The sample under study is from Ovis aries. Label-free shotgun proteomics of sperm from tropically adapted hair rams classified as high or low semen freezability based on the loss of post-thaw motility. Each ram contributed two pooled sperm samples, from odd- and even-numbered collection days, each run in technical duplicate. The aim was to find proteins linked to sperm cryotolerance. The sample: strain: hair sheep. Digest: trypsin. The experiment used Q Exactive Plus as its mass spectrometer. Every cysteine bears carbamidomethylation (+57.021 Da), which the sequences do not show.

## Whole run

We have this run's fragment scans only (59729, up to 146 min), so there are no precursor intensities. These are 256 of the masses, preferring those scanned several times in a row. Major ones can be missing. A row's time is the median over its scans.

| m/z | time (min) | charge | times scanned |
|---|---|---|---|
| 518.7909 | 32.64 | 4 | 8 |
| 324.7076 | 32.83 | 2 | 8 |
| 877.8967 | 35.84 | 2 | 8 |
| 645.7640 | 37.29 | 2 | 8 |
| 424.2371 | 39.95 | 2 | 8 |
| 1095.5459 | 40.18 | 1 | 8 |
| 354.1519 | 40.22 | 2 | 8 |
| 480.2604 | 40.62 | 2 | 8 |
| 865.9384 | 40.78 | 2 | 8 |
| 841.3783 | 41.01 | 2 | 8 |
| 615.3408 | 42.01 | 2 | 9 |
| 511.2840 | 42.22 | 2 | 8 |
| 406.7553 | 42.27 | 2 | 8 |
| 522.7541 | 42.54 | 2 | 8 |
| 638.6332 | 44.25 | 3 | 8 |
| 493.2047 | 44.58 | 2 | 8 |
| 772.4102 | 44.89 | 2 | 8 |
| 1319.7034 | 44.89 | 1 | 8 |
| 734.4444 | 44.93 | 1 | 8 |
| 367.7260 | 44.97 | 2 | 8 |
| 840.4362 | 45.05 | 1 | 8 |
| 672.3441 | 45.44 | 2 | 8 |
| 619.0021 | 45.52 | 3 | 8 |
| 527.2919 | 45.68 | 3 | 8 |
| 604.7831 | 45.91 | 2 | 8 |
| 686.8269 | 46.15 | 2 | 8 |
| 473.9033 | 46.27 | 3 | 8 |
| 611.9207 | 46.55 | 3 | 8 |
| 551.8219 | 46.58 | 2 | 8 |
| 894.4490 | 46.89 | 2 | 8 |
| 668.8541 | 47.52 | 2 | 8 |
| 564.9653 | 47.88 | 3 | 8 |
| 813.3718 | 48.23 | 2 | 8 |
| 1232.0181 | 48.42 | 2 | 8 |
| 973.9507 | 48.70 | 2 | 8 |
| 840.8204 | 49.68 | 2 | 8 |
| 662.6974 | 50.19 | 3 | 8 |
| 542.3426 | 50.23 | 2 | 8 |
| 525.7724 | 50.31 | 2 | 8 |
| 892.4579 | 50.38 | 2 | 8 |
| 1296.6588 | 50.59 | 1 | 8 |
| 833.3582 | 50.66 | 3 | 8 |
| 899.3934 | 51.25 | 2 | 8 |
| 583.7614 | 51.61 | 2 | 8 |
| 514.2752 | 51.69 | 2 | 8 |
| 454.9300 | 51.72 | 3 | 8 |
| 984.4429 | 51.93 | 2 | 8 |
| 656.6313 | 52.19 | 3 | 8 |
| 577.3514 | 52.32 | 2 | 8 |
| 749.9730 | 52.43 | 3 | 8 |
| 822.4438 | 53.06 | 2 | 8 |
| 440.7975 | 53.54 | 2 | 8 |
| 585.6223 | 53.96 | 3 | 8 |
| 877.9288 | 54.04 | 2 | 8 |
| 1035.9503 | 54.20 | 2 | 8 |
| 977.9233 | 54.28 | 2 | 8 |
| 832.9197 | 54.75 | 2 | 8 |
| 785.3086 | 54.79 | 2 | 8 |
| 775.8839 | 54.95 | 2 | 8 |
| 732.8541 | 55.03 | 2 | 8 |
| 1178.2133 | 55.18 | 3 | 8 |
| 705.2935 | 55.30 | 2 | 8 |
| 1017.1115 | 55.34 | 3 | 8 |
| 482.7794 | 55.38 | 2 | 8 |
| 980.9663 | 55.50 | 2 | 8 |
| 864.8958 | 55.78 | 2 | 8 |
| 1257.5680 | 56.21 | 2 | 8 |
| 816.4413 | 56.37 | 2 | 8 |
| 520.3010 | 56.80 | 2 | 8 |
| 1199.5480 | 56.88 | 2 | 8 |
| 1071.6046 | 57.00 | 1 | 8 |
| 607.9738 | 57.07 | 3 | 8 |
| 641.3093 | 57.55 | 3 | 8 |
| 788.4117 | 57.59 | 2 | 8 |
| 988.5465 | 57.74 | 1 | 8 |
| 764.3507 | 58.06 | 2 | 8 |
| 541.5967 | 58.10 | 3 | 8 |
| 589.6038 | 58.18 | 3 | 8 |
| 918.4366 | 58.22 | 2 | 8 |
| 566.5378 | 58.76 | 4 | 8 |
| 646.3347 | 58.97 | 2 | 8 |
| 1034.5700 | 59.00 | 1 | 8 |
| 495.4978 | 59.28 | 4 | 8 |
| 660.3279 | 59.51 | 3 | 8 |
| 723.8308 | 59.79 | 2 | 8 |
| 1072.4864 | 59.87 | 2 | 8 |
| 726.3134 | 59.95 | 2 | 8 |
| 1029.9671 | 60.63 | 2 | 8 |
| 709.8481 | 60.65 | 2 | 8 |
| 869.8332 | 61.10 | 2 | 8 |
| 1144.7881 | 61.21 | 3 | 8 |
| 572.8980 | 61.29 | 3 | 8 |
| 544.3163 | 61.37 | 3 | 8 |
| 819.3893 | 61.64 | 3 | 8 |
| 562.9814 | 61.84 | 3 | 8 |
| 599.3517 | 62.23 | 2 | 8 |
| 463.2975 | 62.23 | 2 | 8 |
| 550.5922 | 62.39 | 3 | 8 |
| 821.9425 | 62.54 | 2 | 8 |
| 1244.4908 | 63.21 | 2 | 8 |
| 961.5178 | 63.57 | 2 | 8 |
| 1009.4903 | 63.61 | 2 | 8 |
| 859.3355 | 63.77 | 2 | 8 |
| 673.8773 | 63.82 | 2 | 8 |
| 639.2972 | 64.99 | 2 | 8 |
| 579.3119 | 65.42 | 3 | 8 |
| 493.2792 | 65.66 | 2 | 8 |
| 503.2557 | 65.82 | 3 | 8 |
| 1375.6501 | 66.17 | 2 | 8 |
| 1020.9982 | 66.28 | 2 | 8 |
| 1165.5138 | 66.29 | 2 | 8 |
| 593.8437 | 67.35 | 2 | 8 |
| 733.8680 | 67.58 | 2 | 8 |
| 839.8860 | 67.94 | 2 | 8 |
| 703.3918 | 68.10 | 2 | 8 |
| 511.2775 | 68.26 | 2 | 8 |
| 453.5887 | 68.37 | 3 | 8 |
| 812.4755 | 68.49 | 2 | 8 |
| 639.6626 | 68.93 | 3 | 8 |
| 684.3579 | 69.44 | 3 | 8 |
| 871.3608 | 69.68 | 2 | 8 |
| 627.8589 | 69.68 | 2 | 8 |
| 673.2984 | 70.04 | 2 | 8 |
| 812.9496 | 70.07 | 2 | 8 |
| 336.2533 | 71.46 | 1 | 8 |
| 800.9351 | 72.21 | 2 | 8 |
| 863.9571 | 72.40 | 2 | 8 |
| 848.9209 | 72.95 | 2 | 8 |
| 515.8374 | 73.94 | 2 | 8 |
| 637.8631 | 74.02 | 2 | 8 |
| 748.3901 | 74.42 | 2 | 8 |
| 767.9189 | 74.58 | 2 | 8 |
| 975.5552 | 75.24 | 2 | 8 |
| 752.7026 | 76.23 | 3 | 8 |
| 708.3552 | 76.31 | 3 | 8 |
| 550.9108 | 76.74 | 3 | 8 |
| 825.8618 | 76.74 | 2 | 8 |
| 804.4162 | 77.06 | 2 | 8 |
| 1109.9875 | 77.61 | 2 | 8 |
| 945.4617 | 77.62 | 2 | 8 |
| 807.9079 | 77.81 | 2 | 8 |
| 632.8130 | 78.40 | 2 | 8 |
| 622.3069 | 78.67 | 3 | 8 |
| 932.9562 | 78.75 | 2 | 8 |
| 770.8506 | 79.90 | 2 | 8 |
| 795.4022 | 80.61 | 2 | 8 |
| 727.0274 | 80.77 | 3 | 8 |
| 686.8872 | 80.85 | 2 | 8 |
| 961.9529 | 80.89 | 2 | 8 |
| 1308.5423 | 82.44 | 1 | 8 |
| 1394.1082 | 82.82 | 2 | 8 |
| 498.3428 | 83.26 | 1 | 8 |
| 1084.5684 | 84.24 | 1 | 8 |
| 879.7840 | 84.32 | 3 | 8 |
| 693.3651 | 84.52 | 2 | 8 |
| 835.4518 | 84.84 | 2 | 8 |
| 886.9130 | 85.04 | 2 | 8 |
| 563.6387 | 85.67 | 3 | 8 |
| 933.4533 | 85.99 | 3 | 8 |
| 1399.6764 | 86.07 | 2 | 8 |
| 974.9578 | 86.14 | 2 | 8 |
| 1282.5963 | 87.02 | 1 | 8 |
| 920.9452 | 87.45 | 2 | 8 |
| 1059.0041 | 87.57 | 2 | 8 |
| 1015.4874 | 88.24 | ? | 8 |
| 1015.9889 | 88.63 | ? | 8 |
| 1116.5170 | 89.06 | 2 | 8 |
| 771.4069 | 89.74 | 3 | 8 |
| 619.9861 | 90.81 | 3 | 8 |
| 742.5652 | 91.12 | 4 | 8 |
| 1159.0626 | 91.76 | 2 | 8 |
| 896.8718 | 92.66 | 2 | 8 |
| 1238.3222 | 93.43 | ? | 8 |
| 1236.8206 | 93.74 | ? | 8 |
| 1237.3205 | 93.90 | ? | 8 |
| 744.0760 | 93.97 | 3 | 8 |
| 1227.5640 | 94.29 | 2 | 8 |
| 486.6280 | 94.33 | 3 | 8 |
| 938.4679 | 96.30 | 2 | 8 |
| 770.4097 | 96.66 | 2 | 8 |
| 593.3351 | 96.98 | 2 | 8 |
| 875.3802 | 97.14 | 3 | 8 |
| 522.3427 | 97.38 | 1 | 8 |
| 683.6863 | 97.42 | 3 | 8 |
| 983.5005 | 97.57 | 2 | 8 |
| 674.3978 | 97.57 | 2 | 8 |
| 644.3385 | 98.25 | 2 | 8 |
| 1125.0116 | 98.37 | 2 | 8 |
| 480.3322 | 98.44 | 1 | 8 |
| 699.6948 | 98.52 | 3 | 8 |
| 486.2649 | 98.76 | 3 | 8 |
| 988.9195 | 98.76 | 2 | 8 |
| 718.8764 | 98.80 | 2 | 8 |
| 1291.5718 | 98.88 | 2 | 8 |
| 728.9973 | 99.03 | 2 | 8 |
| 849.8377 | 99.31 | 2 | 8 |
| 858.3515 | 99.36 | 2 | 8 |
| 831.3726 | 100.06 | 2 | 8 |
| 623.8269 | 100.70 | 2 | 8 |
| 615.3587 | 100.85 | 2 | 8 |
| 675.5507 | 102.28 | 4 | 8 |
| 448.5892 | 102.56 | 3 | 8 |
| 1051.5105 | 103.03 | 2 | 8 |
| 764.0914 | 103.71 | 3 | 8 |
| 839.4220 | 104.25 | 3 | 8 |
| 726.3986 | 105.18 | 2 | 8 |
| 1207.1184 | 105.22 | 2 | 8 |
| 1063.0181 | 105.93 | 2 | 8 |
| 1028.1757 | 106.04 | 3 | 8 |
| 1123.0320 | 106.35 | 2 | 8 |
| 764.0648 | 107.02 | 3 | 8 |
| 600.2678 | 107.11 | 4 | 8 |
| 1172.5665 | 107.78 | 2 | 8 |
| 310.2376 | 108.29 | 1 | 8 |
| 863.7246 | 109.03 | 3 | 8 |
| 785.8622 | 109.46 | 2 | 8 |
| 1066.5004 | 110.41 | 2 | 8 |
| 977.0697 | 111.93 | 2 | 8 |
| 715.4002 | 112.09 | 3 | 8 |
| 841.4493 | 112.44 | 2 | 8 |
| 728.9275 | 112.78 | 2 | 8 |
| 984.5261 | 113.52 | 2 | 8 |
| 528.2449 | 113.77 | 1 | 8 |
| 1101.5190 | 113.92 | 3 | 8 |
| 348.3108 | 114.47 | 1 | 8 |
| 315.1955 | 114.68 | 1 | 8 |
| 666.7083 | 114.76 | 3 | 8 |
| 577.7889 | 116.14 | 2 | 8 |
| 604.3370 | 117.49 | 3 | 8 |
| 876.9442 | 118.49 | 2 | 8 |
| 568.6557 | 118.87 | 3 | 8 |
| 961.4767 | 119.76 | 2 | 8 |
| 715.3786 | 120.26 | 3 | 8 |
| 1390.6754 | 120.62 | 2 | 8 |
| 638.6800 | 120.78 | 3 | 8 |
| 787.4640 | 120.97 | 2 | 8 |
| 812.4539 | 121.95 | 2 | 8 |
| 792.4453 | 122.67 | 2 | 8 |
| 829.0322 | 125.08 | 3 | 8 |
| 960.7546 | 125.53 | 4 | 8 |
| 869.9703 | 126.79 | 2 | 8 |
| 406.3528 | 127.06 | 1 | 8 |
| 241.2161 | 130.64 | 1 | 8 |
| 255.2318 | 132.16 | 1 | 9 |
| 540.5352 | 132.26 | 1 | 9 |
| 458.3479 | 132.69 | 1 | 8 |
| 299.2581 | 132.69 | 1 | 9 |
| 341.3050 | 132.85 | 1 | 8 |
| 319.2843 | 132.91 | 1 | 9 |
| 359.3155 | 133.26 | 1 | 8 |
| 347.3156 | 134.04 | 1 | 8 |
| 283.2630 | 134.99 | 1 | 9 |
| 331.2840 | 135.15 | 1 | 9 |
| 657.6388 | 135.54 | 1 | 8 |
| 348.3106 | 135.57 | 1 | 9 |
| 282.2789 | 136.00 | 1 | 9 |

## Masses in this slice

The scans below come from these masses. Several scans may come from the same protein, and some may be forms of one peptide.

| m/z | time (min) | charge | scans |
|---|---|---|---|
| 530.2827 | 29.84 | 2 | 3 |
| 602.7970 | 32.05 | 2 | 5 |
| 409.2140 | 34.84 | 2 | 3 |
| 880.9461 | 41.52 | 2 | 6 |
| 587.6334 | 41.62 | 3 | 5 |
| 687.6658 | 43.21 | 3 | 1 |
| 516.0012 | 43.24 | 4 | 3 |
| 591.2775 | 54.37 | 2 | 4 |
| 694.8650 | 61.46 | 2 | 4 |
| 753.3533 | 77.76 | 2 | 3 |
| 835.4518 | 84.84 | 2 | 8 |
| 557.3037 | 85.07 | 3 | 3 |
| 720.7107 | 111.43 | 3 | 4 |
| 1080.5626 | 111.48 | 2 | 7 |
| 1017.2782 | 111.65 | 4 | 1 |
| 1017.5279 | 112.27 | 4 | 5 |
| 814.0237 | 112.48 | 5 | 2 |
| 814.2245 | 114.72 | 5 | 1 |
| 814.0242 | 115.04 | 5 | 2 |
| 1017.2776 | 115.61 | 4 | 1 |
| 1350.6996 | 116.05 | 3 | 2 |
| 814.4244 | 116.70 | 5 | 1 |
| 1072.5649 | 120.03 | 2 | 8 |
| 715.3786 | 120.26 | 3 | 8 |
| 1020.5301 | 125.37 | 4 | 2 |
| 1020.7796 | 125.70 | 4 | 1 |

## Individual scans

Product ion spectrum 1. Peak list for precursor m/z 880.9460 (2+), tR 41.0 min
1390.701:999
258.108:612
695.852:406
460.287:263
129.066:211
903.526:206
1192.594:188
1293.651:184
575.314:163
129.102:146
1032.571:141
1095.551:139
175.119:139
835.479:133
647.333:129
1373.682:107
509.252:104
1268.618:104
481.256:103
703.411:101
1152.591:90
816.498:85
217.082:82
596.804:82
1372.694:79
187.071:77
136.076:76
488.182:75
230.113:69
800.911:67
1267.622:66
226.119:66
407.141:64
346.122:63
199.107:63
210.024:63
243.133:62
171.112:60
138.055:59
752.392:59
Peptide: AGELPTCESLKDTIAR (near certain)
Peak assignments: {"129.066": "b2", "171.112": "PT-CO internal", "175.119": "y1", "187.071": "GE internal", "199.107": "PT internal", "217.082": "ES internal", "230.113": "a3", "243.133": "EL internal", "258.108": "b3", "460.287": "y4", "488.182": "PTCE internal", "575.314": "y5", "596.804": "y10^2+", "647.333": "y11^2+", "695.852": "y12^2+", "703.411": "y6", "752.392": "y13^2+", "816.498": "y7", "903.526": "y8", "1032.571": "y9", "1192.594": "y10", "1293.651": "y11", "1372.694": "y12-H2O", "1373.682": "y12-NH3", "1390.701": "y12"}

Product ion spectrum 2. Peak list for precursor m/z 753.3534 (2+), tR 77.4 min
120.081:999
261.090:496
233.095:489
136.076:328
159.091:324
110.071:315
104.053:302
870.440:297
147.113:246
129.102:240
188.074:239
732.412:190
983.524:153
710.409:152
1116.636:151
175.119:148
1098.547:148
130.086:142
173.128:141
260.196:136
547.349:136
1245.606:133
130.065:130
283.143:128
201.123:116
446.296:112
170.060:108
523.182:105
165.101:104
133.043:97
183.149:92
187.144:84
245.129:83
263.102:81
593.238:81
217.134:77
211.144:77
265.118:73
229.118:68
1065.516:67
Peptide: MEFDICYTSVLK (near certain)
Peak assignments: {"104.053": "Imm-M", "120.081": "Imm-F", "129.102": "y1-H2O", "130.086": "y1-NH3", "133.043": "Imm-C(cam)", "136.076": "Imm-Y", "147.113": "y1", "201.123": "DI-CO internal", "229.118": "DI internal", "233.095": "a2", "260.196": "y2", "261.090": "b2", "263.102": "FD internal", "265.118": "YT internal", "446.296": "y4", "523.182": "b4", "547.349": "y5", "710.409": "y6", "870.440": "y7", "983.524": "y8", "1098.547": "y9", "1245.606": "y10"}

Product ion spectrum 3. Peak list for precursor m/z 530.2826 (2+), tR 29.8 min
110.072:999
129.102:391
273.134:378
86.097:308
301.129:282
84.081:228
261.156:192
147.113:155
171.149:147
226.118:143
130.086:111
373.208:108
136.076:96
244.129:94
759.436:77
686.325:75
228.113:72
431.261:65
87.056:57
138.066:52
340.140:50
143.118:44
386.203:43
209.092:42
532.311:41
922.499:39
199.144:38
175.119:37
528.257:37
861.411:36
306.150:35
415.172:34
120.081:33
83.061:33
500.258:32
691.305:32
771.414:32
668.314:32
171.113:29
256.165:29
Peptide: HYGGLTGLNK (near certain)
Peak assignments: {"84.081": "Imm-K-NH3", "86.097": "Imm-L/I", "87.056": "Imm-N", "110.072": "Imm-H", "129.102": "y1-H2O", "130.086": "y1-NH3", "136.076": "Imm-Y", "143.118": "GL-CO internal", "147.113": "y1", "171.113": "GL internal", "244.129": "y2-NH3", "261.156": "y2", "273.134": "a2", "301.129": "b2", "306.150": "b6-H2O^2+", "340.140": "b3-H2O", "386.203": "TGLN internal", "415.172": "b4", "431.261": "y4", "500.258": "a5", "528.257": "b5", "532.311": "y5", "668.314": "b7-H2O", "686.325": "b7", "759.436": "y8", "922.499": "y9"}

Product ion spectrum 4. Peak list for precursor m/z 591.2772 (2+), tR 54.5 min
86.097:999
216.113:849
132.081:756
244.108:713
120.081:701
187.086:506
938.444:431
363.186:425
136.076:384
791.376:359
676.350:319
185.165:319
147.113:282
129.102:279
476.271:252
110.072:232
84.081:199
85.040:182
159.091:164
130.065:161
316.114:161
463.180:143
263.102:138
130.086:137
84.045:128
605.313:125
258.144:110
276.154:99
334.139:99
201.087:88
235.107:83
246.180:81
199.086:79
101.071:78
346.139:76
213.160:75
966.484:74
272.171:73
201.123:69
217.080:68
Peptide: GWFDAELSEK (near certain)
Peak assignments: {"84.045": "Imm-E-H2O", "84.081": "Imm-K-NH3", "86.097": "Imm-L/I", "120.081": "Imm-F", "129.102": "y1-H2O", "130.086": "y1-NH3", "147.113": "y1", "159.091": "Imm-W", "201.087": "AE internal", "201.123": "LS internal", "216.113": "a2", "217.080": "SE internal", "235.107": "FD-CO internal", "244.108": "b2", "258.144": "y2-H2O", "263.102": "FD internal", "276.154": "y2", "316.114": "DAE internal", "334.139": "FDA internal", "363.186": "y3", "463.180": "FDAE internal", "476.271": "y4", "605.313": "y5", "676.350": "y6", "791.376": "y7", "938.444": "y8"}

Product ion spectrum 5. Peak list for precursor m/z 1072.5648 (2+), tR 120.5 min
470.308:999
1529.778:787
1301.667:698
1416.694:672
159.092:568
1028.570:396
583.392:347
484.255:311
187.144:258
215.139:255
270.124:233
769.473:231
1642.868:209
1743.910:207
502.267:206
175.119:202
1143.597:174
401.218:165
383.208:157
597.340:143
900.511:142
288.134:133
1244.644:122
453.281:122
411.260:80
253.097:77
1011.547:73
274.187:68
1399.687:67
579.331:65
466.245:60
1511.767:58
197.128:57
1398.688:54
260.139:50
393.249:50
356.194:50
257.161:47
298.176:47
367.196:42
Peptide: TLWTILDGTDQMWLPVVR (near certain)
Peak assignments: {"159.092": "Imm-W", "175.119": "y1", "187.144": "a2", "197.128": "b2-H2O", "215.139": "b2", "257.161": "y2-NH3", "260.139": "WT-CO internal", "270.124": "WT-H2O internal", "274.187": "y2", "288.134": "WT internal", "383.208": "b3-H2O", "401.218": "b3", "453.281": "y4-NH3", "470.308": "y4", "484.255": "b4-H2O", "502.267": "b4", "583.392": "y5", "597.340": "b5-H2O", "769.473": "y6", "900.511": "y7", "1011.547": "y8-NH3", "1028.570": "y8", "1143.597": "y9", "1244.644": "y10", "1301.667": "y11", "1398.688": "y12-H2O", "1399.687": "y12-H2O isotope", "1416.694": "y12", "1511.767": "y13-H2O", "1529.778": "y13", "1642.868": "y14", "1743.910": "y15"}

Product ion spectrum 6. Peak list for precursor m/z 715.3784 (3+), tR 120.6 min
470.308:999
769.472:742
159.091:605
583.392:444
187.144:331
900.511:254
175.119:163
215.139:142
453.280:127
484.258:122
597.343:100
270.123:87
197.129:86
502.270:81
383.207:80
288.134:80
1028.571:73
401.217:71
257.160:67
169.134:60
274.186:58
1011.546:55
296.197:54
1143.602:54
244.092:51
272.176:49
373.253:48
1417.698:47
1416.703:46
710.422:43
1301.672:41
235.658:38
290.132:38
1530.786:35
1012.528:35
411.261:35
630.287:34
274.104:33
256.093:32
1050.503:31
The same neutral mass as scan 5, at another charge and at about the same time. Recurring here: scan 5's y4, y5, y6, y7, y8, y9, y11 and y12.
Peptide: TLWTILDGTDQMWLPVVR (near certain)
Peak assignments: {"159.091": "Imm-W", "175.119": "y1", "187.144": "a2", "197.129": "b2-H2O", "215.139": "b2", "235.658": "y4^2+", "244.092": "DQ internal", "256.093": "DGT-H2O internal", "257.160": "y2-NH3", "270.123": "WT-H2O internal", "274.104": "DGT internal", "274.186": "y2", "288.134": "WT internal", "296.197": "PVV internal", "373.253": "y3", "383.207": "b3-H2O", "401.217": "b3", "453.280": "y4-NH3", "470.308": "y4", "484.258": "b4-H2O", "502.270": "b4", "583.392": "y5", "597.343": "b5-H2O", "710.422": "b6-H2O", "769.472": "y6", "900.511": "y7", "1011.546": "y8-NH3", "1028.571": "y8", "1143.602": "y9", "1301.672": "y11", "1416.703": "y12", "1417.698": "y12 isotope"}

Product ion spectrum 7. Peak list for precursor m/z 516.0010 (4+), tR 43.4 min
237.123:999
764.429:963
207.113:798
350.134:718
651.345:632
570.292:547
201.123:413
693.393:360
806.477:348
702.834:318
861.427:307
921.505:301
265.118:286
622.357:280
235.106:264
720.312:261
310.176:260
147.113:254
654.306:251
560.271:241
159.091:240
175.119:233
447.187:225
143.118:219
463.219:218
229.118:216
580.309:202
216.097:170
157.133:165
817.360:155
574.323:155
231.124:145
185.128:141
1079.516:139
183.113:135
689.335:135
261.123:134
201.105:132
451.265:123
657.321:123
Peptide: SFDIPPPPMDEKHPYYK (near certain)
Peak assignments: {"147.113": "y1", "201.123": "DI-CO internal", "207.113": "a2", "229.118": "DI internal", "235.106": "b2", "237.123": "y3^2+", "261.123": "PY internal", "310.176": "y2", "350.134": "b3", "463.219": "b4", "560.271": "b5", "570.292": "y4", "654.306": "y10^2+", "657.321": "b6", "702.834": "y11^2+", "1079.516": "y8"}

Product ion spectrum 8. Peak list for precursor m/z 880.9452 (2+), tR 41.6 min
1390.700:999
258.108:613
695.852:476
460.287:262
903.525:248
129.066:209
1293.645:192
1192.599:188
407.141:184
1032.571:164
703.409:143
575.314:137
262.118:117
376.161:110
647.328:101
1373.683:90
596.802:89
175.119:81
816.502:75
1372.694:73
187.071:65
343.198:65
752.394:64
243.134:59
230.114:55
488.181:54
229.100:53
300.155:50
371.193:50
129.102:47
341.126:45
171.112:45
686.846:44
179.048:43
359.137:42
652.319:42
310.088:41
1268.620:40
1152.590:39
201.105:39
Same precursor as scan 1. Shared peaks include that scan's y9, y10, y10^2+, y11, y11^2+, y12, y12^2+ and y13^2+.
Peptide: AGELPTCESLKDTIAR (near certain)
Peak assignments: {"129.066": "b2", "175.119": "y1", "187.071": "GE internal", "230.114": "a3", "243.134": "EL internal", "258.108": "b3", "300.155": "GEL internal", "341.126": "PTC-H2O internal", "343.198": "a4", "359.137": "PTC internal", "371.193": "b4", "460.287": "y4", "488.181": "PTCE internal", "575.314": "y5", "596.802": "y10^2+", "647.328": "y11^2+", "686.846": "y12-H2O^2+", "695.852": "y12^2+", "703.409": "y6", "752.394": "y13^2+", "903.525": "y8", "1032.571": "y9", "1192.599": "y10", "1293.645": "y11", "1372.694": "y12-H2O", "1373.683": "y12-NH3", "1390.700": "y12"}

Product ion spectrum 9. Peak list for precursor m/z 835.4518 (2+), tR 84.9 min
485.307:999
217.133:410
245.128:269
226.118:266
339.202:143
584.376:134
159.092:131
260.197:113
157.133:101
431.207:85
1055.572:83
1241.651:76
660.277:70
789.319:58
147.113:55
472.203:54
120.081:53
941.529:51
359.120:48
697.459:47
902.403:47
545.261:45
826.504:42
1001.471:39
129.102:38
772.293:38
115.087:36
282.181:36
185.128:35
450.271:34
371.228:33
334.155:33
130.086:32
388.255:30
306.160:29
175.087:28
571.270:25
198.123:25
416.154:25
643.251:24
Peptide: ALPFWNDEIVPQIK (near certain)
Peak assignments: {"120.081": "Imm-F", "129.102": "y1-H2O", "130.086": "y1-NH3", "147.113": "y1", "157.133": "a2", "159.092": "Imm-W", "185.128": "b2", "198.123": "PQ-CO internal", "217.133": "PF-CO internal", "226.118": "PQ internal", "245.128": "PF internal", "260.197": "y2", "282.181": "b3", "306.160": "FW-CO internal", "334.155": "FW internal", "339.202": "PQI internal", "359.120": "NDE internal", "371.228": "y3-NH3", "388.255": "y3", "416.154": "WND internal", "431.207": "PFW internal", "472.203": "NDEI internal", "485.307": "y4", "584.376": "y5", "660.277": "PFWND internal", "697.459": "y6", "789.319": "PFWNDE internal", "826.504": "y7", "941.529": "y8", "1055.572": "y9", "1241.651": "y10"}

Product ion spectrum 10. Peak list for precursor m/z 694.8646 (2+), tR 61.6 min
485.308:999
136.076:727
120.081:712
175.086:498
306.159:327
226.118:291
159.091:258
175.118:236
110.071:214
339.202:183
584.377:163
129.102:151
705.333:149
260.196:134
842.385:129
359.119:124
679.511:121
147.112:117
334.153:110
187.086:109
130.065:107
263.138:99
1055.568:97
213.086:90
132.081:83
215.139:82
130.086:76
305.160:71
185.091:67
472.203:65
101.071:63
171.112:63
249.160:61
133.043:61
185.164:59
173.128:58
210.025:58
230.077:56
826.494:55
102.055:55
Against scan 9, this peptide measures about 281.17 Da lighter. The peaks in common include scan 9's y1, y2, y4, y5, y7 and y9.
Peptide: FWNDEIVPQIK (near certain)
Peak assignments: {"101.071": "Imm-Q", "102.055": "Imm-E", "120.081": "Imm-F", "129.102": "y1-H2O", "130.086": "y1-NH3", "147.112": "y1", "159.091": "Imm-W", "226.118": "PQ internal", "230.077": "ND internal", "260.196": "y2", "306.159": "a2", "334.153": "b2", "339.202": "PQI internal", "359.119": "NDE internal", "472.203": "NDEI internal", "485.308": "y4", "584.377": "y5", "826.494": "y7", "1055.568": "y9"}

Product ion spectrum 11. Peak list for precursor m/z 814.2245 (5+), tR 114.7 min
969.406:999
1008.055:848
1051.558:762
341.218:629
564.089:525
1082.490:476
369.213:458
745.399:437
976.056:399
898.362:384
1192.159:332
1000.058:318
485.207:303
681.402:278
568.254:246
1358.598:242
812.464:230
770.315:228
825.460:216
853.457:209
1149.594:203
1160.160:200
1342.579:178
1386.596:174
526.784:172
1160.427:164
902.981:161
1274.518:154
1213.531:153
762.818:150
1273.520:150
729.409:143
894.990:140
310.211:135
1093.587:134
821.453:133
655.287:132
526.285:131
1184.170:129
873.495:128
Peptide: HLEGMSDQAIMELNLPTGIPIVYELDQALKPTKPM[Oxidation]R selected as M+2 (very likely)
Peak assignments: {"310.211": "PIV internal", "341.218": "LNL internal", "369.213": "LPTG internal", "485.207": "b9^2+", "568.254": "b5", "655.287": "b6", "681.402": "y6-CH4SO", "745.399": "y6", "770.315": "b7", "821.453": "y14-CH4SO^2+", "853.457": "y14^2+", "873.495": "y7", "898.362": "b8", "902.981": "y15^2+", "969.406": "b9", "976.056": "y17-CH4SO^2+", "1008.055": "y17^2+", "1082.490": "b10", "1160.160": "y21-CH4SO^2+", "1192.159": "y21^2+", "1213.531": "b11", "1342.579": "b12"}

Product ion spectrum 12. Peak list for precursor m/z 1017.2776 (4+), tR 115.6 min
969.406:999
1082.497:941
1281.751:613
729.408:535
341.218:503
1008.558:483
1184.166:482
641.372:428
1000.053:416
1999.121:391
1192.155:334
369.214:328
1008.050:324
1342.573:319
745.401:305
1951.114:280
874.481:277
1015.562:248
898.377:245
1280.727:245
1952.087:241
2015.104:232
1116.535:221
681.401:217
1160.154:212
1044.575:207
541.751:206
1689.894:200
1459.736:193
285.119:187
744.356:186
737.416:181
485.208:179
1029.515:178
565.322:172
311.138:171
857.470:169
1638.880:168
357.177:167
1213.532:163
Peptide: HLEGMSDQAIMELNLP[Oxidation]TGIPIVYELDQALKPTKPMR selected as M+1 (toss-up); alternatively HLEGMSDQAIMELNLPTGIPIVYELDQALKPTKPM[Oxidation]R selected as M+1 (long shot); alternatively HLEGMSDQAIMELNLPTGIP[Oxidation]IVYELDQALKPTKPMR selected as M+1 (long shot)
Too few site-determining ions to place the modification firmly.
Peak assignments (top candidate): {"341.218": "LNL internal", "357.177": "ELN internal", "369.214": "TGIP internal", "485.208": "b9^2+", "541.751": "b10^2+", "729.408": "y6", "898.377": "b8", "969.406": "b9", "1000.053": "y17^2+", "1082.497": "b10", "1192.155": "y21^2+", "1213.532": "b11", "1342.573": "b12", "1689.894": "y14", "1999.121": "y17"}

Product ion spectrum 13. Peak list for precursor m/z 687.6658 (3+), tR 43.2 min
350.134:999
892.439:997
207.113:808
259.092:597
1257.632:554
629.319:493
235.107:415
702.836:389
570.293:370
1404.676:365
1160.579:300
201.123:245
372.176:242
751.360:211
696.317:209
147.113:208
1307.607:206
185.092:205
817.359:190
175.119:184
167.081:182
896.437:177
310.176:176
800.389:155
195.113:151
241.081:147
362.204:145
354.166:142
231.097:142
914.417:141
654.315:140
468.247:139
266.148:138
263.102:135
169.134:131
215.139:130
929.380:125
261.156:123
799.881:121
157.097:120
Same neutral mass as scan 7, in a different charge state and at about the same time. Recurring here: that scan's b2, b3, y1, y2, y4, y10^2+ and y11^2+.
Peptide: SFDIPPPPMDEKHPYYK (near certain)
Peak assignments: {"147.113": "y1", "207.113": "a2", "235.107": "b2", "310.176": "y2", "350.134": "b3", "570.293": "y4", "654.315": "y10^2+", "702.836": "y11^2+", "751.360": "y12^2+", "799.881": "y13^2+", "800.389": "y13^2+ isotope", "1307.607": "y10", "1404.676": "y11"}

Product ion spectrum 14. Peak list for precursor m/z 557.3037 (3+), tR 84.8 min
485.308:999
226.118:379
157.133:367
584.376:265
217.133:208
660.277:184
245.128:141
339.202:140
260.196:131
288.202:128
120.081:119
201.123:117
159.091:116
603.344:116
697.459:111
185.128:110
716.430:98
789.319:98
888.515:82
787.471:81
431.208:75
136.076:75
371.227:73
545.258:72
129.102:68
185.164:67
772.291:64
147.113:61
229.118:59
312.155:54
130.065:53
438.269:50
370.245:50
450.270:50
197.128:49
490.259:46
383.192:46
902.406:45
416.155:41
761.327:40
The same neutral mass as scan 9, at another charge and at about the same time. Shared peaks include scan 9's b2, y1, y2, y4, y5 and y6.
Peptide: ALPFWNDEIVPQIK (very likely)
Peak assignments: {"120.081": "Imm-F", "129.102": "y1-H2O", "147.113": "y1", "157.133": "a2", "159.091": "Imm-W", "185.128": "b2", "197.128": "VP internal", "217.133": "PF-CO internal", "226.118": "PQ internal", "245.128": "PF internal", "260.196": "y2", "339.202": "PQI internal", "370.245": "y3-H2O", "371.227": "y3-NH3", "416.155": "WND internal", "431.208": "PFW internal", "438.269": "IVPQ internal", "485.308": "y4", "584.376": "y5", "660.277": "PFWND internal", "697.459": "y6", "789.319": "PFWNDE internal"}

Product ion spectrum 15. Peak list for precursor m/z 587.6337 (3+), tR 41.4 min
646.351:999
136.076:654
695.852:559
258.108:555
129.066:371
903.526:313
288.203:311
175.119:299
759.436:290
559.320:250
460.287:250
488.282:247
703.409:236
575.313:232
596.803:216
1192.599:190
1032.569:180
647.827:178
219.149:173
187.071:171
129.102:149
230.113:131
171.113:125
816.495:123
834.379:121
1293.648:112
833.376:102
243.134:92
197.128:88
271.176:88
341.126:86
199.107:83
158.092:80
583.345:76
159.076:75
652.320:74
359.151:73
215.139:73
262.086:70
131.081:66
The same neutral mass as scan 1, at another charge and at about the same time. Recurring here: that scan's y6, y7, y8, y9, y10, y10^2+, y11 and y12^2+.
Peptide: AGELPTCESLKDTIAR (near certain)
Peak assignments: {"129.066": "b2", "158.092": "y1-NH3", "159.076": "GE-CO internal", "171.113": "PT-CO internal", "175.119": "y1", "187.071": "GE internal", "197.128": "TI-H2O internal", "199.107": "PT internal", "215.139": "TI internal", "230.113": "a3", "243.134": "EL internal", "258.108": "b3", "262.086": "TC internal", "460.287": "y4", "575.313": "y5", "596.803": "y10^2+", "695.852": "y12^2+", "703.409": "y6", "816.495": "y7", "903.526": "y8", "1032.569": "y9", "1192.599": "y10", "1293.648": "y11"}

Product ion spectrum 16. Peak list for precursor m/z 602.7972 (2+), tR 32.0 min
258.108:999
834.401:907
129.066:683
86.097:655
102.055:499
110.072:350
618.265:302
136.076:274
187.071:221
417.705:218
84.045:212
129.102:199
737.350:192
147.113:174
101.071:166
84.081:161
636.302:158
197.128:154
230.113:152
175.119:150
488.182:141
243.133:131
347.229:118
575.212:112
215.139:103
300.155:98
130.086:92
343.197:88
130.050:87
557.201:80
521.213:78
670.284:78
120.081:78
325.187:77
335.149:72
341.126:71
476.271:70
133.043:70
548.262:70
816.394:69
Against scan 8, the neutral mass is about 556.30 Da lighter. The peaks in common include scan 8's b2 and b3. Moved by the same mass: scan 8's y6 to 147.113 (y1 here), y8 to 347.229 (y3 here), y9 to 476.271 (y4 here), y10 to 636.302 (y5 here), y11 to 737.350 (y6 here).
Peptide: AGELPTCESLK (near certain)
Peak assignments: {"84.045": "Imm-E-H2O", "84.081": "Imm-K-NH3", "86.097": "Imm-L/I", "101.071": "a2", "102.055": "Imm-E", "129.066": "b2", "129.102": "y1-H2O", "130.086": "y1-NH3", "133.043": "Imm-C(cam)", "147.113": "y1", "187.071": "GE internal", "215.139": "EL-CO internal", "230.113": "a3", "243.133": "EL internal", "258.108": "b3", "300.155": "GEL internal", "347.229": "y3", "417.705": "y7^2+", "476.271": "y4", "488.182": "PTCE internal", "575.212": "PTCES internal", "636.302": "y5", "737.350": "y6", "816.394": "y7-H2O", "834.401": "y7"}

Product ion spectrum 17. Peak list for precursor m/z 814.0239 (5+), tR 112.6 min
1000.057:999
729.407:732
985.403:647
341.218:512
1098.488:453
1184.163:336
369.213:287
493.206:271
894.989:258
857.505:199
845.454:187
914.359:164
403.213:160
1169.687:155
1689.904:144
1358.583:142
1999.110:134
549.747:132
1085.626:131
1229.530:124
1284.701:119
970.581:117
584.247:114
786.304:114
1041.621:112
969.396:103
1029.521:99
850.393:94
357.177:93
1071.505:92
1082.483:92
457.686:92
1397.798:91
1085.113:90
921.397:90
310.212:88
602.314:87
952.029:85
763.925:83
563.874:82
Peptide: HLEGM[Oxidation]SDQAIMELNLPTGIPIVYELDQALKPTKPMR selected as M+1 (very likely)
Peak assignments: {"310.212": "PIV internal", "341.218": "LNL internal", "357.177": "ELN internal", "369.213": "LPTG internal", "403.213": "y3", "457.686": "b8^2+", "493.206": "b9^2+", "549.747": "b10^2+", "584.247": "b5", "602.314": "PIVYE internal", "729.407": "y6", "763.925": "y13^2+", "786.304": "b7", "845.454": "y14^2+", "857.505": "y7", "894.989": "y15^2+", "914.359": "b8", "970.581": "y8", "985.403": "b9", "1000.057": "y17^2+", "1041.621": "y9", "1085.113": "y19^2+", "1098.488": "b10", "1169.687": "y10", "1184.163": "y21^2+", "1229.530": "b11", "1284.701": "y11", "1358.583": "b12", "1397.798": "y12", "1689.904": "y14", "1999.110": "y17"}

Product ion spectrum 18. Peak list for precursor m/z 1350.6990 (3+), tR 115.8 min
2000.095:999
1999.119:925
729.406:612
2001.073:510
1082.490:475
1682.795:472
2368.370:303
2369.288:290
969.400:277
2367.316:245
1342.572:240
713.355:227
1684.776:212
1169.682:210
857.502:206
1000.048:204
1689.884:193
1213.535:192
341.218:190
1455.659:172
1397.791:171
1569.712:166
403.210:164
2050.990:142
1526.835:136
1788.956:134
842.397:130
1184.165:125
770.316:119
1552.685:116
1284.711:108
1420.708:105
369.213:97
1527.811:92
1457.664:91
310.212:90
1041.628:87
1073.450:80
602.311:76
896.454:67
Peptide: HLEGMSDQAIMELNLPTGIPIVYELDQALKPTKPMR selected as M+1 (near certain)
Peak assignments: {"310.212": "PIV internal", "341.218": "LNL internal", "369.213": "LPTG internal", "403.210": "y3", "729.406": "y6", "770.316": "b7", "857.502": "y7", "969.400": "b9", "1000.048": "y17^2+", "1041.628": "y9", "1082.490": "b10", "1169.682": "y10", "1184.165": "y21^2+", "1213.535": "b11", "1284.711": "y11", "1342.572": "b12", "1397.791": "y12", "1455.659": "b13", "1526.835": "y13", "1552.685": "b14-NH3", "1569.712": "b14", "1682.795": "b15", "1689.884": "y14", "1788.956": "y15", "1999.119": "y17", "2050.990": "b19", "2367.316": "y21"}

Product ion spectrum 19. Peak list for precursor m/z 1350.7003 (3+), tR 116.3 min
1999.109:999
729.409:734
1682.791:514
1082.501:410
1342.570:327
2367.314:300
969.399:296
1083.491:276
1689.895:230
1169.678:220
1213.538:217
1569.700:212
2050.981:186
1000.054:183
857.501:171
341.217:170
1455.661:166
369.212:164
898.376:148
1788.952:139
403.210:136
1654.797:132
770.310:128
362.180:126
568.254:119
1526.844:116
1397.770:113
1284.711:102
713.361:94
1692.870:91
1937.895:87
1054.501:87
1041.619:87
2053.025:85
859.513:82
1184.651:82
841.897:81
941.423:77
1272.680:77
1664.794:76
Peptide: HLEGMSDQAIMELNLPTGIPIVYELDQALKPTKPMR selected as M+1 (near certain)
Peak assignments: {"341.217": "LNL internal", "362.180": "b3-H2O", "369.212": "LPTG internal", "403.210": "y3", "568.254": "b5", "729.409": "y6", "770.310": "b7", "841.897": "b15^2+", "857.501": "y7", "898.376": "b8", "969.399": "b9", "1000.054": "y17^2+", "1041.619": "y9", "1054.501": "a10", "1082.501": "b10", "1169.678": "y10", "1213.538": "b11", "1284.711": "y11", "1342.570": "b12", "1397.770": "y12", "1455.661": "b13", "1526.844": "y13", "1569.700": "b14", "1654.797": "a15", "1664.794": "b15-H2O", "1682.791": "b15", "1689.895": "y14", "1788.952": "y15", "1937.895": "b18", "1999.109": "y17", "2050.981": "b19", "2367.314": "y21"}

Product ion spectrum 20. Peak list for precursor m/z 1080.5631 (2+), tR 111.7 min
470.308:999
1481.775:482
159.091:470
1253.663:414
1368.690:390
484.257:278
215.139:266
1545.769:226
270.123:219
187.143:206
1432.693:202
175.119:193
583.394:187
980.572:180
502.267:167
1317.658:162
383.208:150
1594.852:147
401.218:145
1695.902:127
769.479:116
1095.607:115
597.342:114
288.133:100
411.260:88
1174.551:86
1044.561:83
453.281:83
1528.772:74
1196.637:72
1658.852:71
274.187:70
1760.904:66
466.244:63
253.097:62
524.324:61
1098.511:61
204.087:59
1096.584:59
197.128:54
Relative to scan 5, the neutral mass is about 16.00 Da heavier. The peaks in common include that scan's b2, b3, b4, y1, y2, y4, y5 and y6. Shifted by that mass: that scan's y8 to 1044.561, y11 to 1317.658, y12 to 1432.693, y13 to 1545.769, y14 to 1658.852.
Peptide: TLWTILDGTDQM[Oxidation]WLPVVR (near certain)
Peak assignments: {"159.091": "Imm-W", "175.119": "y1", "187.143": "a2", "197.128": "b2-H2O", "215.139": "b2", "270.123": "WT-H2O internal", "274.187": "y2", "288.133": "WT internal", "383.208": "b3-H2O", "401.218": "b3", "453.281": "y4-NH3", "470.308": "y4", "484.257": "b4-H2O", "502.267": "b4", "583.394": "y5", "597.342": "b5-H2O", "769.479": "y6", "980.572": "y8-CH4SO", "1044.561": "y8", "1196.637": "y10-CH4SO", "1253.663": "y11-CH4SO", "1317.658": "y11", "1368.690": "y12-CH4SO", "1432.693": "y12", "1481.775": "y13-CH4SO", "1545.769": "y13", "1594.852": "y14-CH4SO", "1658.852": "y14", "1695.902": "y15-CH4SO"}

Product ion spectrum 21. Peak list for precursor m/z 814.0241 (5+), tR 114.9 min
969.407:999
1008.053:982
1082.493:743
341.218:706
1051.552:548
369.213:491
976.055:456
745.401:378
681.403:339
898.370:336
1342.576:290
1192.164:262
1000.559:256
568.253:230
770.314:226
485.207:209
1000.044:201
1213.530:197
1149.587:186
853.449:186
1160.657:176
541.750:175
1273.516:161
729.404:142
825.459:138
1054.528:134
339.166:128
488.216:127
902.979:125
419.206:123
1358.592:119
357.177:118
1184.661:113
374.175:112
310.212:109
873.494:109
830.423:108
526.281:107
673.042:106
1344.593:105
Peptide: HLEGMSDQAIMELNLPTGIPIVYELDQALKPTKPM[Oxidation]R selected as M+1 (very likely)
Peak assignments: {"310.212": "PIV internal", "339.166": "ELN-H2O internal", "341.218": "LNL internal", "357.177": "ELN internal", "369.213": "LPTG internal", "374.175": "IME internal", "419.206": "y3", "485.207": "b9^2+", "488.216": "MELN internal", "541.750": "b10^2+", "568.253": "b5", "681.403": "y6-CH4SO", "745.401": "y6", "770.314": "b7", "853.449": "y14^2+", "873.494": "y7", "898.370": "b8", "902.979": "y15^2+", "969.407": "b9", "976.055": "y17-CH4SO^2+", "1008.053": "y17^2+", "1082.493": "b10", "1192.164": "y21^2+", "1213.530": "b11", "1342.576": "b12"}

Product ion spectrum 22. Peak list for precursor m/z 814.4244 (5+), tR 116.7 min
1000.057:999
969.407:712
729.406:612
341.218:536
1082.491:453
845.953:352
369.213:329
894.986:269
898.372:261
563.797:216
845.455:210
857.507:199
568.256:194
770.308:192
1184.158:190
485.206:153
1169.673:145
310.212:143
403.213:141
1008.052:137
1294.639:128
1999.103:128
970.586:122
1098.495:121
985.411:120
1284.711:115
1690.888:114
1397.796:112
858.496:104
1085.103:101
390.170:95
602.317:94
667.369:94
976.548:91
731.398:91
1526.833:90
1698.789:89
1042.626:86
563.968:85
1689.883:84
Peptide: HLEGMSDQAIM[Oxidation]ELNLPTGIPIVYELDQALKPTKPMR selected as M+3 (near certain)
Peak assignments: {"310.212": "PIV internal", "341.218": "LNL internal", "369.213": "LPTG internal", "390.170": "IM[Oxidation]E internal", "403.213": "y3", "485.206": "b9^2+", "563.968": "y14^3+", "568.256": "b5", "602.317": "PIVYE internal", "729.406": "y6", "770.308": "b7", "845.455": "y14^2+", "845.953": "y14^2+ isotope", "857.507": "y7", "894.986": "y15^2+", "898.372": "b8", "969.407": "b9", "970.586": "y8", "1000.057": "y17^2+", "1082.491": "b10", "1085.103": "y19^2+", "1169.673": "y10", "1184.158": "y21^2+", "1284.711": "y11", "1397.796": "y12", "1526.833": "y13", "1689.883": "y14", "1690.888": "y14 isotope", "1698.789": "b15", "1999.103": "y17"}

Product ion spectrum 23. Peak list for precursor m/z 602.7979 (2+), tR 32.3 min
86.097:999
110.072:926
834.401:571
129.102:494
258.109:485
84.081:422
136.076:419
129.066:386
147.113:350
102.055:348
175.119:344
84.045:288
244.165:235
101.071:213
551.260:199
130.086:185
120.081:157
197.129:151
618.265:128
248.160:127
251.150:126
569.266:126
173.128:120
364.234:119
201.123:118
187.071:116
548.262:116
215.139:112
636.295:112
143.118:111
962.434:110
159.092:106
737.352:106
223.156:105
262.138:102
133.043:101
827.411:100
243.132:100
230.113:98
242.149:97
The same precursor as scan 16 and at about the same time. Shared peaks include scan 16's b2, b3, y1, y6 and y7.
Peptide: AGELPTCESLK (near certain)
Peak assignments: {"84.045": "Imm-E-H2O", "84.081": "Imm-K-NH3", "86.097": "Imm-L/I", "101.071": "a2", "102.055": "Imm-E", "129.066": "b2", "129.102": "y1-H2O", "130.086": "y1-NH3", "133.043": "Imm-C(cam)", "147.113": "y1", "230.113": "a3", "258.109": "b3", "737.352": "y6", "834.401": "y7"}

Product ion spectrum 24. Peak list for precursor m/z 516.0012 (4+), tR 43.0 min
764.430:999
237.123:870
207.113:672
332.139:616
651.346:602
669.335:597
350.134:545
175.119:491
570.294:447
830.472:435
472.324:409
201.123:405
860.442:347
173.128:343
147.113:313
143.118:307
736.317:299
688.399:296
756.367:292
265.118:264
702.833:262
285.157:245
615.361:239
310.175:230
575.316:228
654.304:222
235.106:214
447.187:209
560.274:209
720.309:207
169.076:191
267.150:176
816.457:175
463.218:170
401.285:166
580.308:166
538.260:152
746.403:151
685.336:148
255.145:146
Same neutral mass as scan 13, at another charge and at about the same time. Recurring here: that scan's b2, b3, y1, y2, y4, y10^2+ and y11^2+.
Peptide: SFDIPPPPMDEKHPYYK (near certain)
Peak assignments: {"147.113": "y1", "207.113": "a2", "235.106": "b2", "237.123": "y3^2+", "310.175": "y2", "350.134": "b3", "463.218": "b4", "560.274": "b5", "570.294": "y4", "654.304": "y10^2+", "702.833": "y11^2+"}

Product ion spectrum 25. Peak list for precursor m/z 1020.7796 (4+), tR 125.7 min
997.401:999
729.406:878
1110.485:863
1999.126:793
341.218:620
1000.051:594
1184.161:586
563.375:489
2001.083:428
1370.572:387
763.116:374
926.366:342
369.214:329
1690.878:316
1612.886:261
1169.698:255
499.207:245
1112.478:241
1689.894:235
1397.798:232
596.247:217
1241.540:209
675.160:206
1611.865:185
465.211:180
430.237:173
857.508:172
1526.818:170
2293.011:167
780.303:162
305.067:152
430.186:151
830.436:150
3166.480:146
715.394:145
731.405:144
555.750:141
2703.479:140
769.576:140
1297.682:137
Peptide: HLEGMSDQVIMELN[Deamidated]LPTGIPIVYELDQALKPTKPMR selected as M+2 (toss-up); alternatively HLEGMSDQ[Deamidated]VIMELNLPTGIPIVYELDQALKPTKPMR selected as M+2 (long shot); alternatively HLEGMSDQVIMELNLPTGIPIVYELDQALKPTKPMR selected as M+3 (long shot)
The 1 Da shift has two readings: isotope or deamidation.
Peak assignments (top candidate): {"341.218": "QVI internal", "369.214": "LPTG internal", "729.406": "y6", "857.508": "y7", "1000.051": "y17^2+", "1169.698": "y10", "1184.161": "y21^2+", "1397.798": "y12", "1526.818": "y13", "1689.894": "y14", "1999.126": "y17"}

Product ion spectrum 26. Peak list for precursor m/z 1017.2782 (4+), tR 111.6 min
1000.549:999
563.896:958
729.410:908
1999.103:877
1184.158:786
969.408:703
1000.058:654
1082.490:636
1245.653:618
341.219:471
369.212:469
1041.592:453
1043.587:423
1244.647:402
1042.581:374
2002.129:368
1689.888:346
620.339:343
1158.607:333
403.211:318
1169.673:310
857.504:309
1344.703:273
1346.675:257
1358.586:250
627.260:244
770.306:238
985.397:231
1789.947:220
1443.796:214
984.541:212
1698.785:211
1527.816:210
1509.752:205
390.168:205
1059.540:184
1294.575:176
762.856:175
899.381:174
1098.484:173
Peptide: HLEGMSDQAIM[Oxidation]ELNLPTGIPIVYELDQALKPTKPMR selected as M+1 (very likely)
Peak assignments: {"341.219": "LNL internal", "369.212": "LPTG internal", "390.168": "IM[Oxidation]E internal", "403.211": "y3", "729.410": "y6", "770.306": "b7", "857.504": "y7", "969.408": "b9", "1000.058": "y17^2+", "1082.490": "b10", "1169.673": "y10", "1184.158": "y21^2+", "1294.575": "b12-CH4SO", "1358.586": "b12", "1689.888": "y14", "1698.785": "b15", "1999.103": "y17"}

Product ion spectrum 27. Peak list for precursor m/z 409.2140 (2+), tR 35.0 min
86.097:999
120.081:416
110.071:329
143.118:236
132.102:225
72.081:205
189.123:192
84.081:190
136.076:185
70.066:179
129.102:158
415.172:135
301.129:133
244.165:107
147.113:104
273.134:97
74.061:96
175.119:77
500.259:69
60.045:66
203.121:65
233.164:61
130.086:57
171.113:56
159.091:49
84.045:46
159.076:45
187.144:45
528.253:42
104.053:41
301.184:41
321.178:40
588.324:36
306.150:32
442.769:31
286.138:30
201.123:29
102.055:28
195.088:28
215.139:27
Compared with scan 3, the neutral mass is about 242.14 Da lighter. Recurring here: scan 3's b2, b4 and b5. Moved by the same mass: scan 3's y4 to 189.123 (y2 here).
Peptide: HYGGLTGL (near certain)
Peak assignments: {"74.061": "Imm-T", "86.097": "Imm-L/I", "110.071": "Imm-H", "132.102": "y1", "136.076": "Imm-Y", "159.076": "TG internal", "171.113": "y2-H2O", "187.144": "LT-CO internal", "189.123": "y2", "215.139": "LT internal", "273.134": "a2", "301.129": "b2", "306.150": "b6-H2O^2+", "415.172": "b4", "500.259": "a5", "528.253": "b5"}

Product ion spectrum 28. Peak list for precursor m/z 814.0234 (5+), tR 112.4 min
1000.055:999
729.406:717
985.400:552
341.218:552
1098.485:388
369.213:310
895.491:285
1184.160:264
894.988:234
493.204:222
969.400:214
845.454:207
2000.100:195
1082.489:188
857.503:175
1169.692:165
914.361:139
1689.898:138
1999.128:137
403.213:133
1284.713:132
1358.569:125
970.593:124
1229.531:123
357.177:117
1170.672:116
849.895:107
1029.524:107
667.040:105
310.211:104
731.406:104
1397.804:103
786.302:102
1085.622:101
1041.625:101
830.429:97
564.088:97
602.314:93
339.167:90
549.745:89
Peptide: HLEGM[Oxidation]SDQAIMELNLPTGIPIVYELDQALKPTKPMR selected as M+1 (near certain)
Peak assignments: {"310.211": "PIV internal", "339.167": "ELN-H2O internal", "341.218": "LNL internal", "357.177": "ELN internal", "369.213": "LPTG internal", "403.213": "y3", "493.204": "b9^2+", "549.745": "b10^2+", "667.040": "y17^3+", "729.406": "y6", "786.302": "b7", "845.454": "y14^2+", "849.895": "b15^2+", "857.503": "y7", "894.988": "y15^2+", "895.491": "y15^2+ isotope", "914.361": "b8", "970.593": "y8", "985.400": "b9", "1000.055": "y17^2+", "1041.625": "y9", "1098.485": "b10", "1169.692": "y10", "1184.160": "y21^2+", "1229.531": "b11", "1284.713": "y11", "1358.569": "b12", "1397.804": "y12", "1689.898": "y14", "1999.128": "y17"}

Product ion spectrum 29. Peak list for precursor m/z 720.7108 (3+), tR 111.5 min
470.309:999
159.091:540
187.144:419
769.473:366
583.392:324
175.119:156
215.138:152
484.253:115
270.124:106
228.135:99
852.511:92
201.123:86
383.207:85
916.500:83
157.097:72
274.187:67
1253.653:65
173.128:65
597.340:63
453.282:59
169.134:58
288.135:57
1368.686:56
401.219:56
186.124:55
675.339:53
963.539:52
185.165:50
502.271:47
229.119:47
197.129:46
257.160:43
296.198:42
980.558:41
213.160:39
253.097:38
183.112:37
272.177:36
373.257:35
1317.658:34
The same neutral mass as scan 20, in a different charge state and at about the same time. Recurring here: scan 20's b3, b4, y1, y2, y4, y5, y6 and y11.
Peptide: TLWTILDGTDQM[Oxidation]WLPVVR (near certain)
Peak assignments: {"159.091": "Imm-W", "175.119": "y1", "187.144": "a2", "197.129": "b2-H2O", "201.123": "LD-CO internal", "215.138": "b2", "229.119": "LD internal", "257.160": "y2-NH3", "270.124": "WT-H2O internal", "274.187": "y2", "288.135": "WT internal", "296.198": "PVV internal", "373.257": "y3", "383.207": "b3-H2O", "401.219": "b3", "453.282": "y4-NH3", "470.309": "y4", "484.253": "b4-H2O", "502.271": "b4", "583.392": "y5", "597.340": "b5-H2O", "769.473": "y6", "852.511": "y7-CH4SO", "916.500": "y7", "1317.658": "y11", "1368.686": "y12-CH4SO"}

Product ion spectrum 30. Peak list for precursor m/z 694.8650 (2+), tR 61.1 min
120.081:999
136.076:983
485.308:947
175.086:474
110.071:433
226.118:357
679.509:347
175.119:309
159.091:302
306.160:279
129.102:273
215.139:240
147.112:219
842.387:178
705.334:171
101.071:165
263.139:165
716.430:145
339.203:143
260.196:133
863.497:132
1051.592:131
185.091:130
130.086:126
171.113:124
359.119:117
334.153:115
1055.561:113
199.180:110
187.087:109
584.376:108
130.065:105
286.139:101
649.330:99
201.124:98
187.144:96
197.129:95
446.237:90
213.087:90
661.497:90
The same precursor as scan 10. The peaks in common include that scan's b2, y1, y2, y4, y5 and y9.
Peptide: FWNDEIVPQIK (near certain)
Peak assignments: {"101.071": "Imm-Q", "120.081": "Imm-F", "129.102": "y1-H2O", "130.086": "y1-NH3", "147.112": "y1", "159.091": "Imm-W", "260.196": "y2", "306.160": "a2", "334.153": "b2", "339.203": "PQI internal", "359.119": "NDE internal", "485.308": "y4", "584.376": "y5", "1055.561": "y9"}

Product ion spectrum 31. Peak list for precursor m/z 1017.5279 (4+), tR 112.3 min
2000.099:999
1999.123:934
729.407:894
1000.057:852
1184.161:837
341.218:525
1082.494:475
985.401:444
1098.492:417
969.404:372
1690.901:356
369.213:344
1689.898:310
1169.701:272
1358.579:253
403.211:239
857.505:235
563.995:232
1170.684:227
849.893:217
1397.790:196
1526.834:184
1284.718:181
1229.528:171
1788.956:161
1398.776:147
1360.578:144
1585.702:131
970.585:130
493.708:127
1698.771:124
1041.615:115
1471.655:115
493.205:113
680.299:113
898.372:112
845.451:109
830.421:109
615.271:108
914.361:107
Peptide: HLEGM[Oxidation]SDQAIMELNLPTGIPIVYELDQALKPTKPMR selected as M+2 (very likely); alternatively HLEGMSDQAIM[Oxidation]ELNLPTGIPIVYELDQALKPTKPMR selected as M+2 (long shot)
Too few site-determining ions to place the modification firmly.
Peak assignments (top candidate): {"341.218": "LNL internal", "369.213": "LPTG internal", "403.211": "y3", "493.205": "b9^2+", "493.708": "b9^2+ isotope", "615.271": "b11^2+", "729.407": "y6", "845.451": "y14^2+", "849.893": "b15^2+", "857.505": "y7", "914.361": "b8", "970.585": "y8", "985.401": "b9", "1000.057": "y17^2+", "1041.615": "y9", "1098.492": "b10", "1169.701": "y10", "1184.161": "y21^2+", "1229.528": "b11", "1284.718": "y11", "1358.579": "b12", "1397.790": "y12", "1471.655": "b13", "1526.834": "y13", "1585.702": "b14", "1689.898": "y14", "1690.901": "y14 isotope", "1698.771": "b15", "1788.956": "y15", "1999.123": "y17"}

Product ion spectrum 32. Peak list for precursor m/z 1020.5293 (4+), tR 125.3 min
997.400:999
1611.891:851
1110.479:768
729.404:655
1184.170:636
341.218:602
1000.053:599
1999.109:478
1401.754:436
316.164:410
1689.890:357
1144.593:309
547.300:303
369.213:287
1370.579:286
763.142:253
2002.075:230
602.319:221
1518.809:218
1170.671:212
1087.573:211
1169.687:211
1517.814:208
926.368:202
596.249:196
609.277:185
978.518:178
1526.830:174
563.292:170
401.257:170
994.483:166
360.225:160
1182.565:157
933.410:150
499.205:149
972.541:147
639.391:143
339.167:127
Peptide: HLEGMSDQVIMELN[Deamidated]LPTGIPIVYELDQALKPTKPMR selected as M+1 (toss-up); alternatively HLEGMSDQ[Deamidated]VIMELNLPTGIPIVYELDQALKPTKPMR selected as M+1 (long shot); alternatively HLEGMSDQVIMELNLPTGIPIVYELDQALKPTKPMR selected as M+2 (long shot)
The 1 Da shift has two readings: isotope or deamidation.
Peak assignments (top candidate): {"341.218": "QVI internal", "369.213": "LPTG internal", "602.319": "PIVYE internal", "729.404": "y6", "1000.053": "y17^2+", "1169.687": "y10", "1184.170": "y21^2+", "1526.830": "y13", "1689.890": "y14", "1999.109": "y17"}

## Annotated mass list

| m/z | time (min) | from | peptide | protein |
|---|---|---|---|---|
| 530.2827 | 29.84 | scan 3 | HYGGLTGLNK | Phosphoglycerate mutase (A0A835ZX50) |
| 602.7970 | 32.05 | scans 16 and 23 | AGELPTCESLK | Phosphoglycerate mutase (A0A835ZX50) |
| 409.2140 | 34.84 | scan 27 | HYGGLTGL | Phosphoglycerate mutase (A0A835ZX50) |
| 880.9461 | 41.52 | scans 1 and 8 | AGELPTCESLKDTIAR | Phosphoglycerate mutase (A0A835ZX50) |
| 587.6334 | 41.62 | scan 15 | AGELPTCESLKDTIAR | Phosphoglycerate mutase (A0A835ZX50) |
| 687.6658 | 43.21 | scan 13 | SFDIPPPPMDEKHPYYK | Phosphoglycerate mutase (A0A835ZX50) |
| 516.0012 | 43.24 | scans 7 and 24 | SFDIPPPPMDEKHPYYK | Phosphoglycerate mutase (A0A835ZX50) |
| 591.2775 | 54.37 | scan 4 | GWFDAELSEK | Phosphoglycerate mutase (A0A835ZX50) |
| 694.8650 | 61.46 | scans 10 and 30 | FWNDEIVPQIK | Phosphoglycerate mutase (A0A835ZX50) |
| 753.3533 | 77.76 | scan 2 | MEFDICYTSVLK | Phosphoglycerate mutase (A0A835ZX50) |
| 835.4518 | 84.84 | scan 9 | ALPFWNDEIVPQIK | Phosphoglycerate mutase (A0A835ZX50) |
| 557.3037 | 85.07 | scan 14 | ALPFWNDEIVPQIK | Phosphoglycerate mutase (A0A835ZX50) |
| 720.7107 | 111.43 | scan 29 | TLWTILDGTDQM[Oxidation]WLPVVR | Phosphoglycerate mutase (A0A835ZX50) |
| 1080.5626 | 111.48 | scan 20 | TLWTILDGTDQM[Oxidation]WLPVVR | Phosphoglycerate mutase (A0A835ZX50) |
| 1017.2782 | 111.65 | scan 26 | HLEGMSDQAIM[Oxidation]ELNLPTGIPIVYELDQALKPTKPMR selected as M+1 | Phosphoglycerate mutase (A0A835ZX50) |
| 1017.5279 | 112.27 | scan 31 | HLEGM[Oxidation]SDQAIMELNLPTGIPIVYELDQALKPTKPMR selected as M+2 (site uncertain) | Phosphoglycerate mutase (A0A835ZX50) |
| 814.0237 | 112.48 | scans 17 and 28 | HLEGM[Oxidation]SDQAIMELNLPTGIPIVYELDQALKPTKPMR selected as M+1 | Phosphoglycerate mutase (A0A835ZX50) |
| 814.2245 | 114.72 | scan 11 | HLEGMSDQAIMELNLPTGIPIVYELDQALKPTKPM[Oxidation]R selected as M+2 | Phosphoglycerate mutase (A0A835ZX50) |
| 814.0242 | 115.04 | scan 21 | HLEGMSDQAIMELNLPTGIPIVYELDQALKPTKPM[Oxidation]R selected as M+1 | Phosphoglycerate mutase (A0A835ZX50) |
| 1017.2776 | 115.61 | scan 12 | HLEGMSDQAIMELNLP[Oxidation]TGIPIVYELDQALKPTKPMR selected as M+1 (site uncertain) | Phosphoglycerate mutase (A0A835ZX50) |
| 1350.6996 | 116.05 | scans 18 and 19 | HLEGMSDQAIMELNLPTGIPIVYELDQALKPTKPMR selected as M+1 | Phosphoglycerate mutase (A0A835ZX50) |
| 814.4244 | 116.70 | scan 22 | HLEGMSDQAIM[Oxidation]ELNLPTGIPIVYELDQALKPTKPMR selected as M+3 | Phosphoglycerate mutase (A0A835ZX50) |
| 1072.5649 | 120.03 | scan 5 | TLWTILDGTDQMWLPVVR | Phosphoglycerate mutase (A0A835ZX50) |
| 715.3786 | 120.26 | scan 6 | TLWTILDGTDQMWLPVVR | Phosphoglycerate mutase (A0A835ZX50) |
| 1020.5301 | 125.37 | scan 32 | HLEGMSDQVIMELN[Deamidated]LPTGIPIVYELDQALKPTKPMR selected as M+1 (only a guess) | a variant or close relative of Phosphoglycerate mutase (A0A835ZX50), if the peptide is right |
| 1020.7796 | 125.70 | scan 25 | HLEGMSDQVIMELN[Deamidated]LPTGIPIVYELDQALKPTKPMR selected as M+2 (only a guess) | a variant or close relative of Phosphoglycerate mutase (A0A835ZX50), if the peptide is right |

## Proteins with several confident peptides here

- Scans 1, 2, 3, 4, 5, 6, 7, 8, 9, 10, 11, 12, 13, 14, 15, 16, 17, 18, 19, 20, 21, 22, 23, 24, 26, 27, 28, 29, 30 and 31: 11 peptides of Phosphoglycerate mutase (JEQ12_008136, A0A835ZX50). These scans cover residues 24-33, 50-61, 66-83, 91-100, 118-134, 147-176 and 196-231 of its 253 residues. Scans 25 and 32 may belong here too.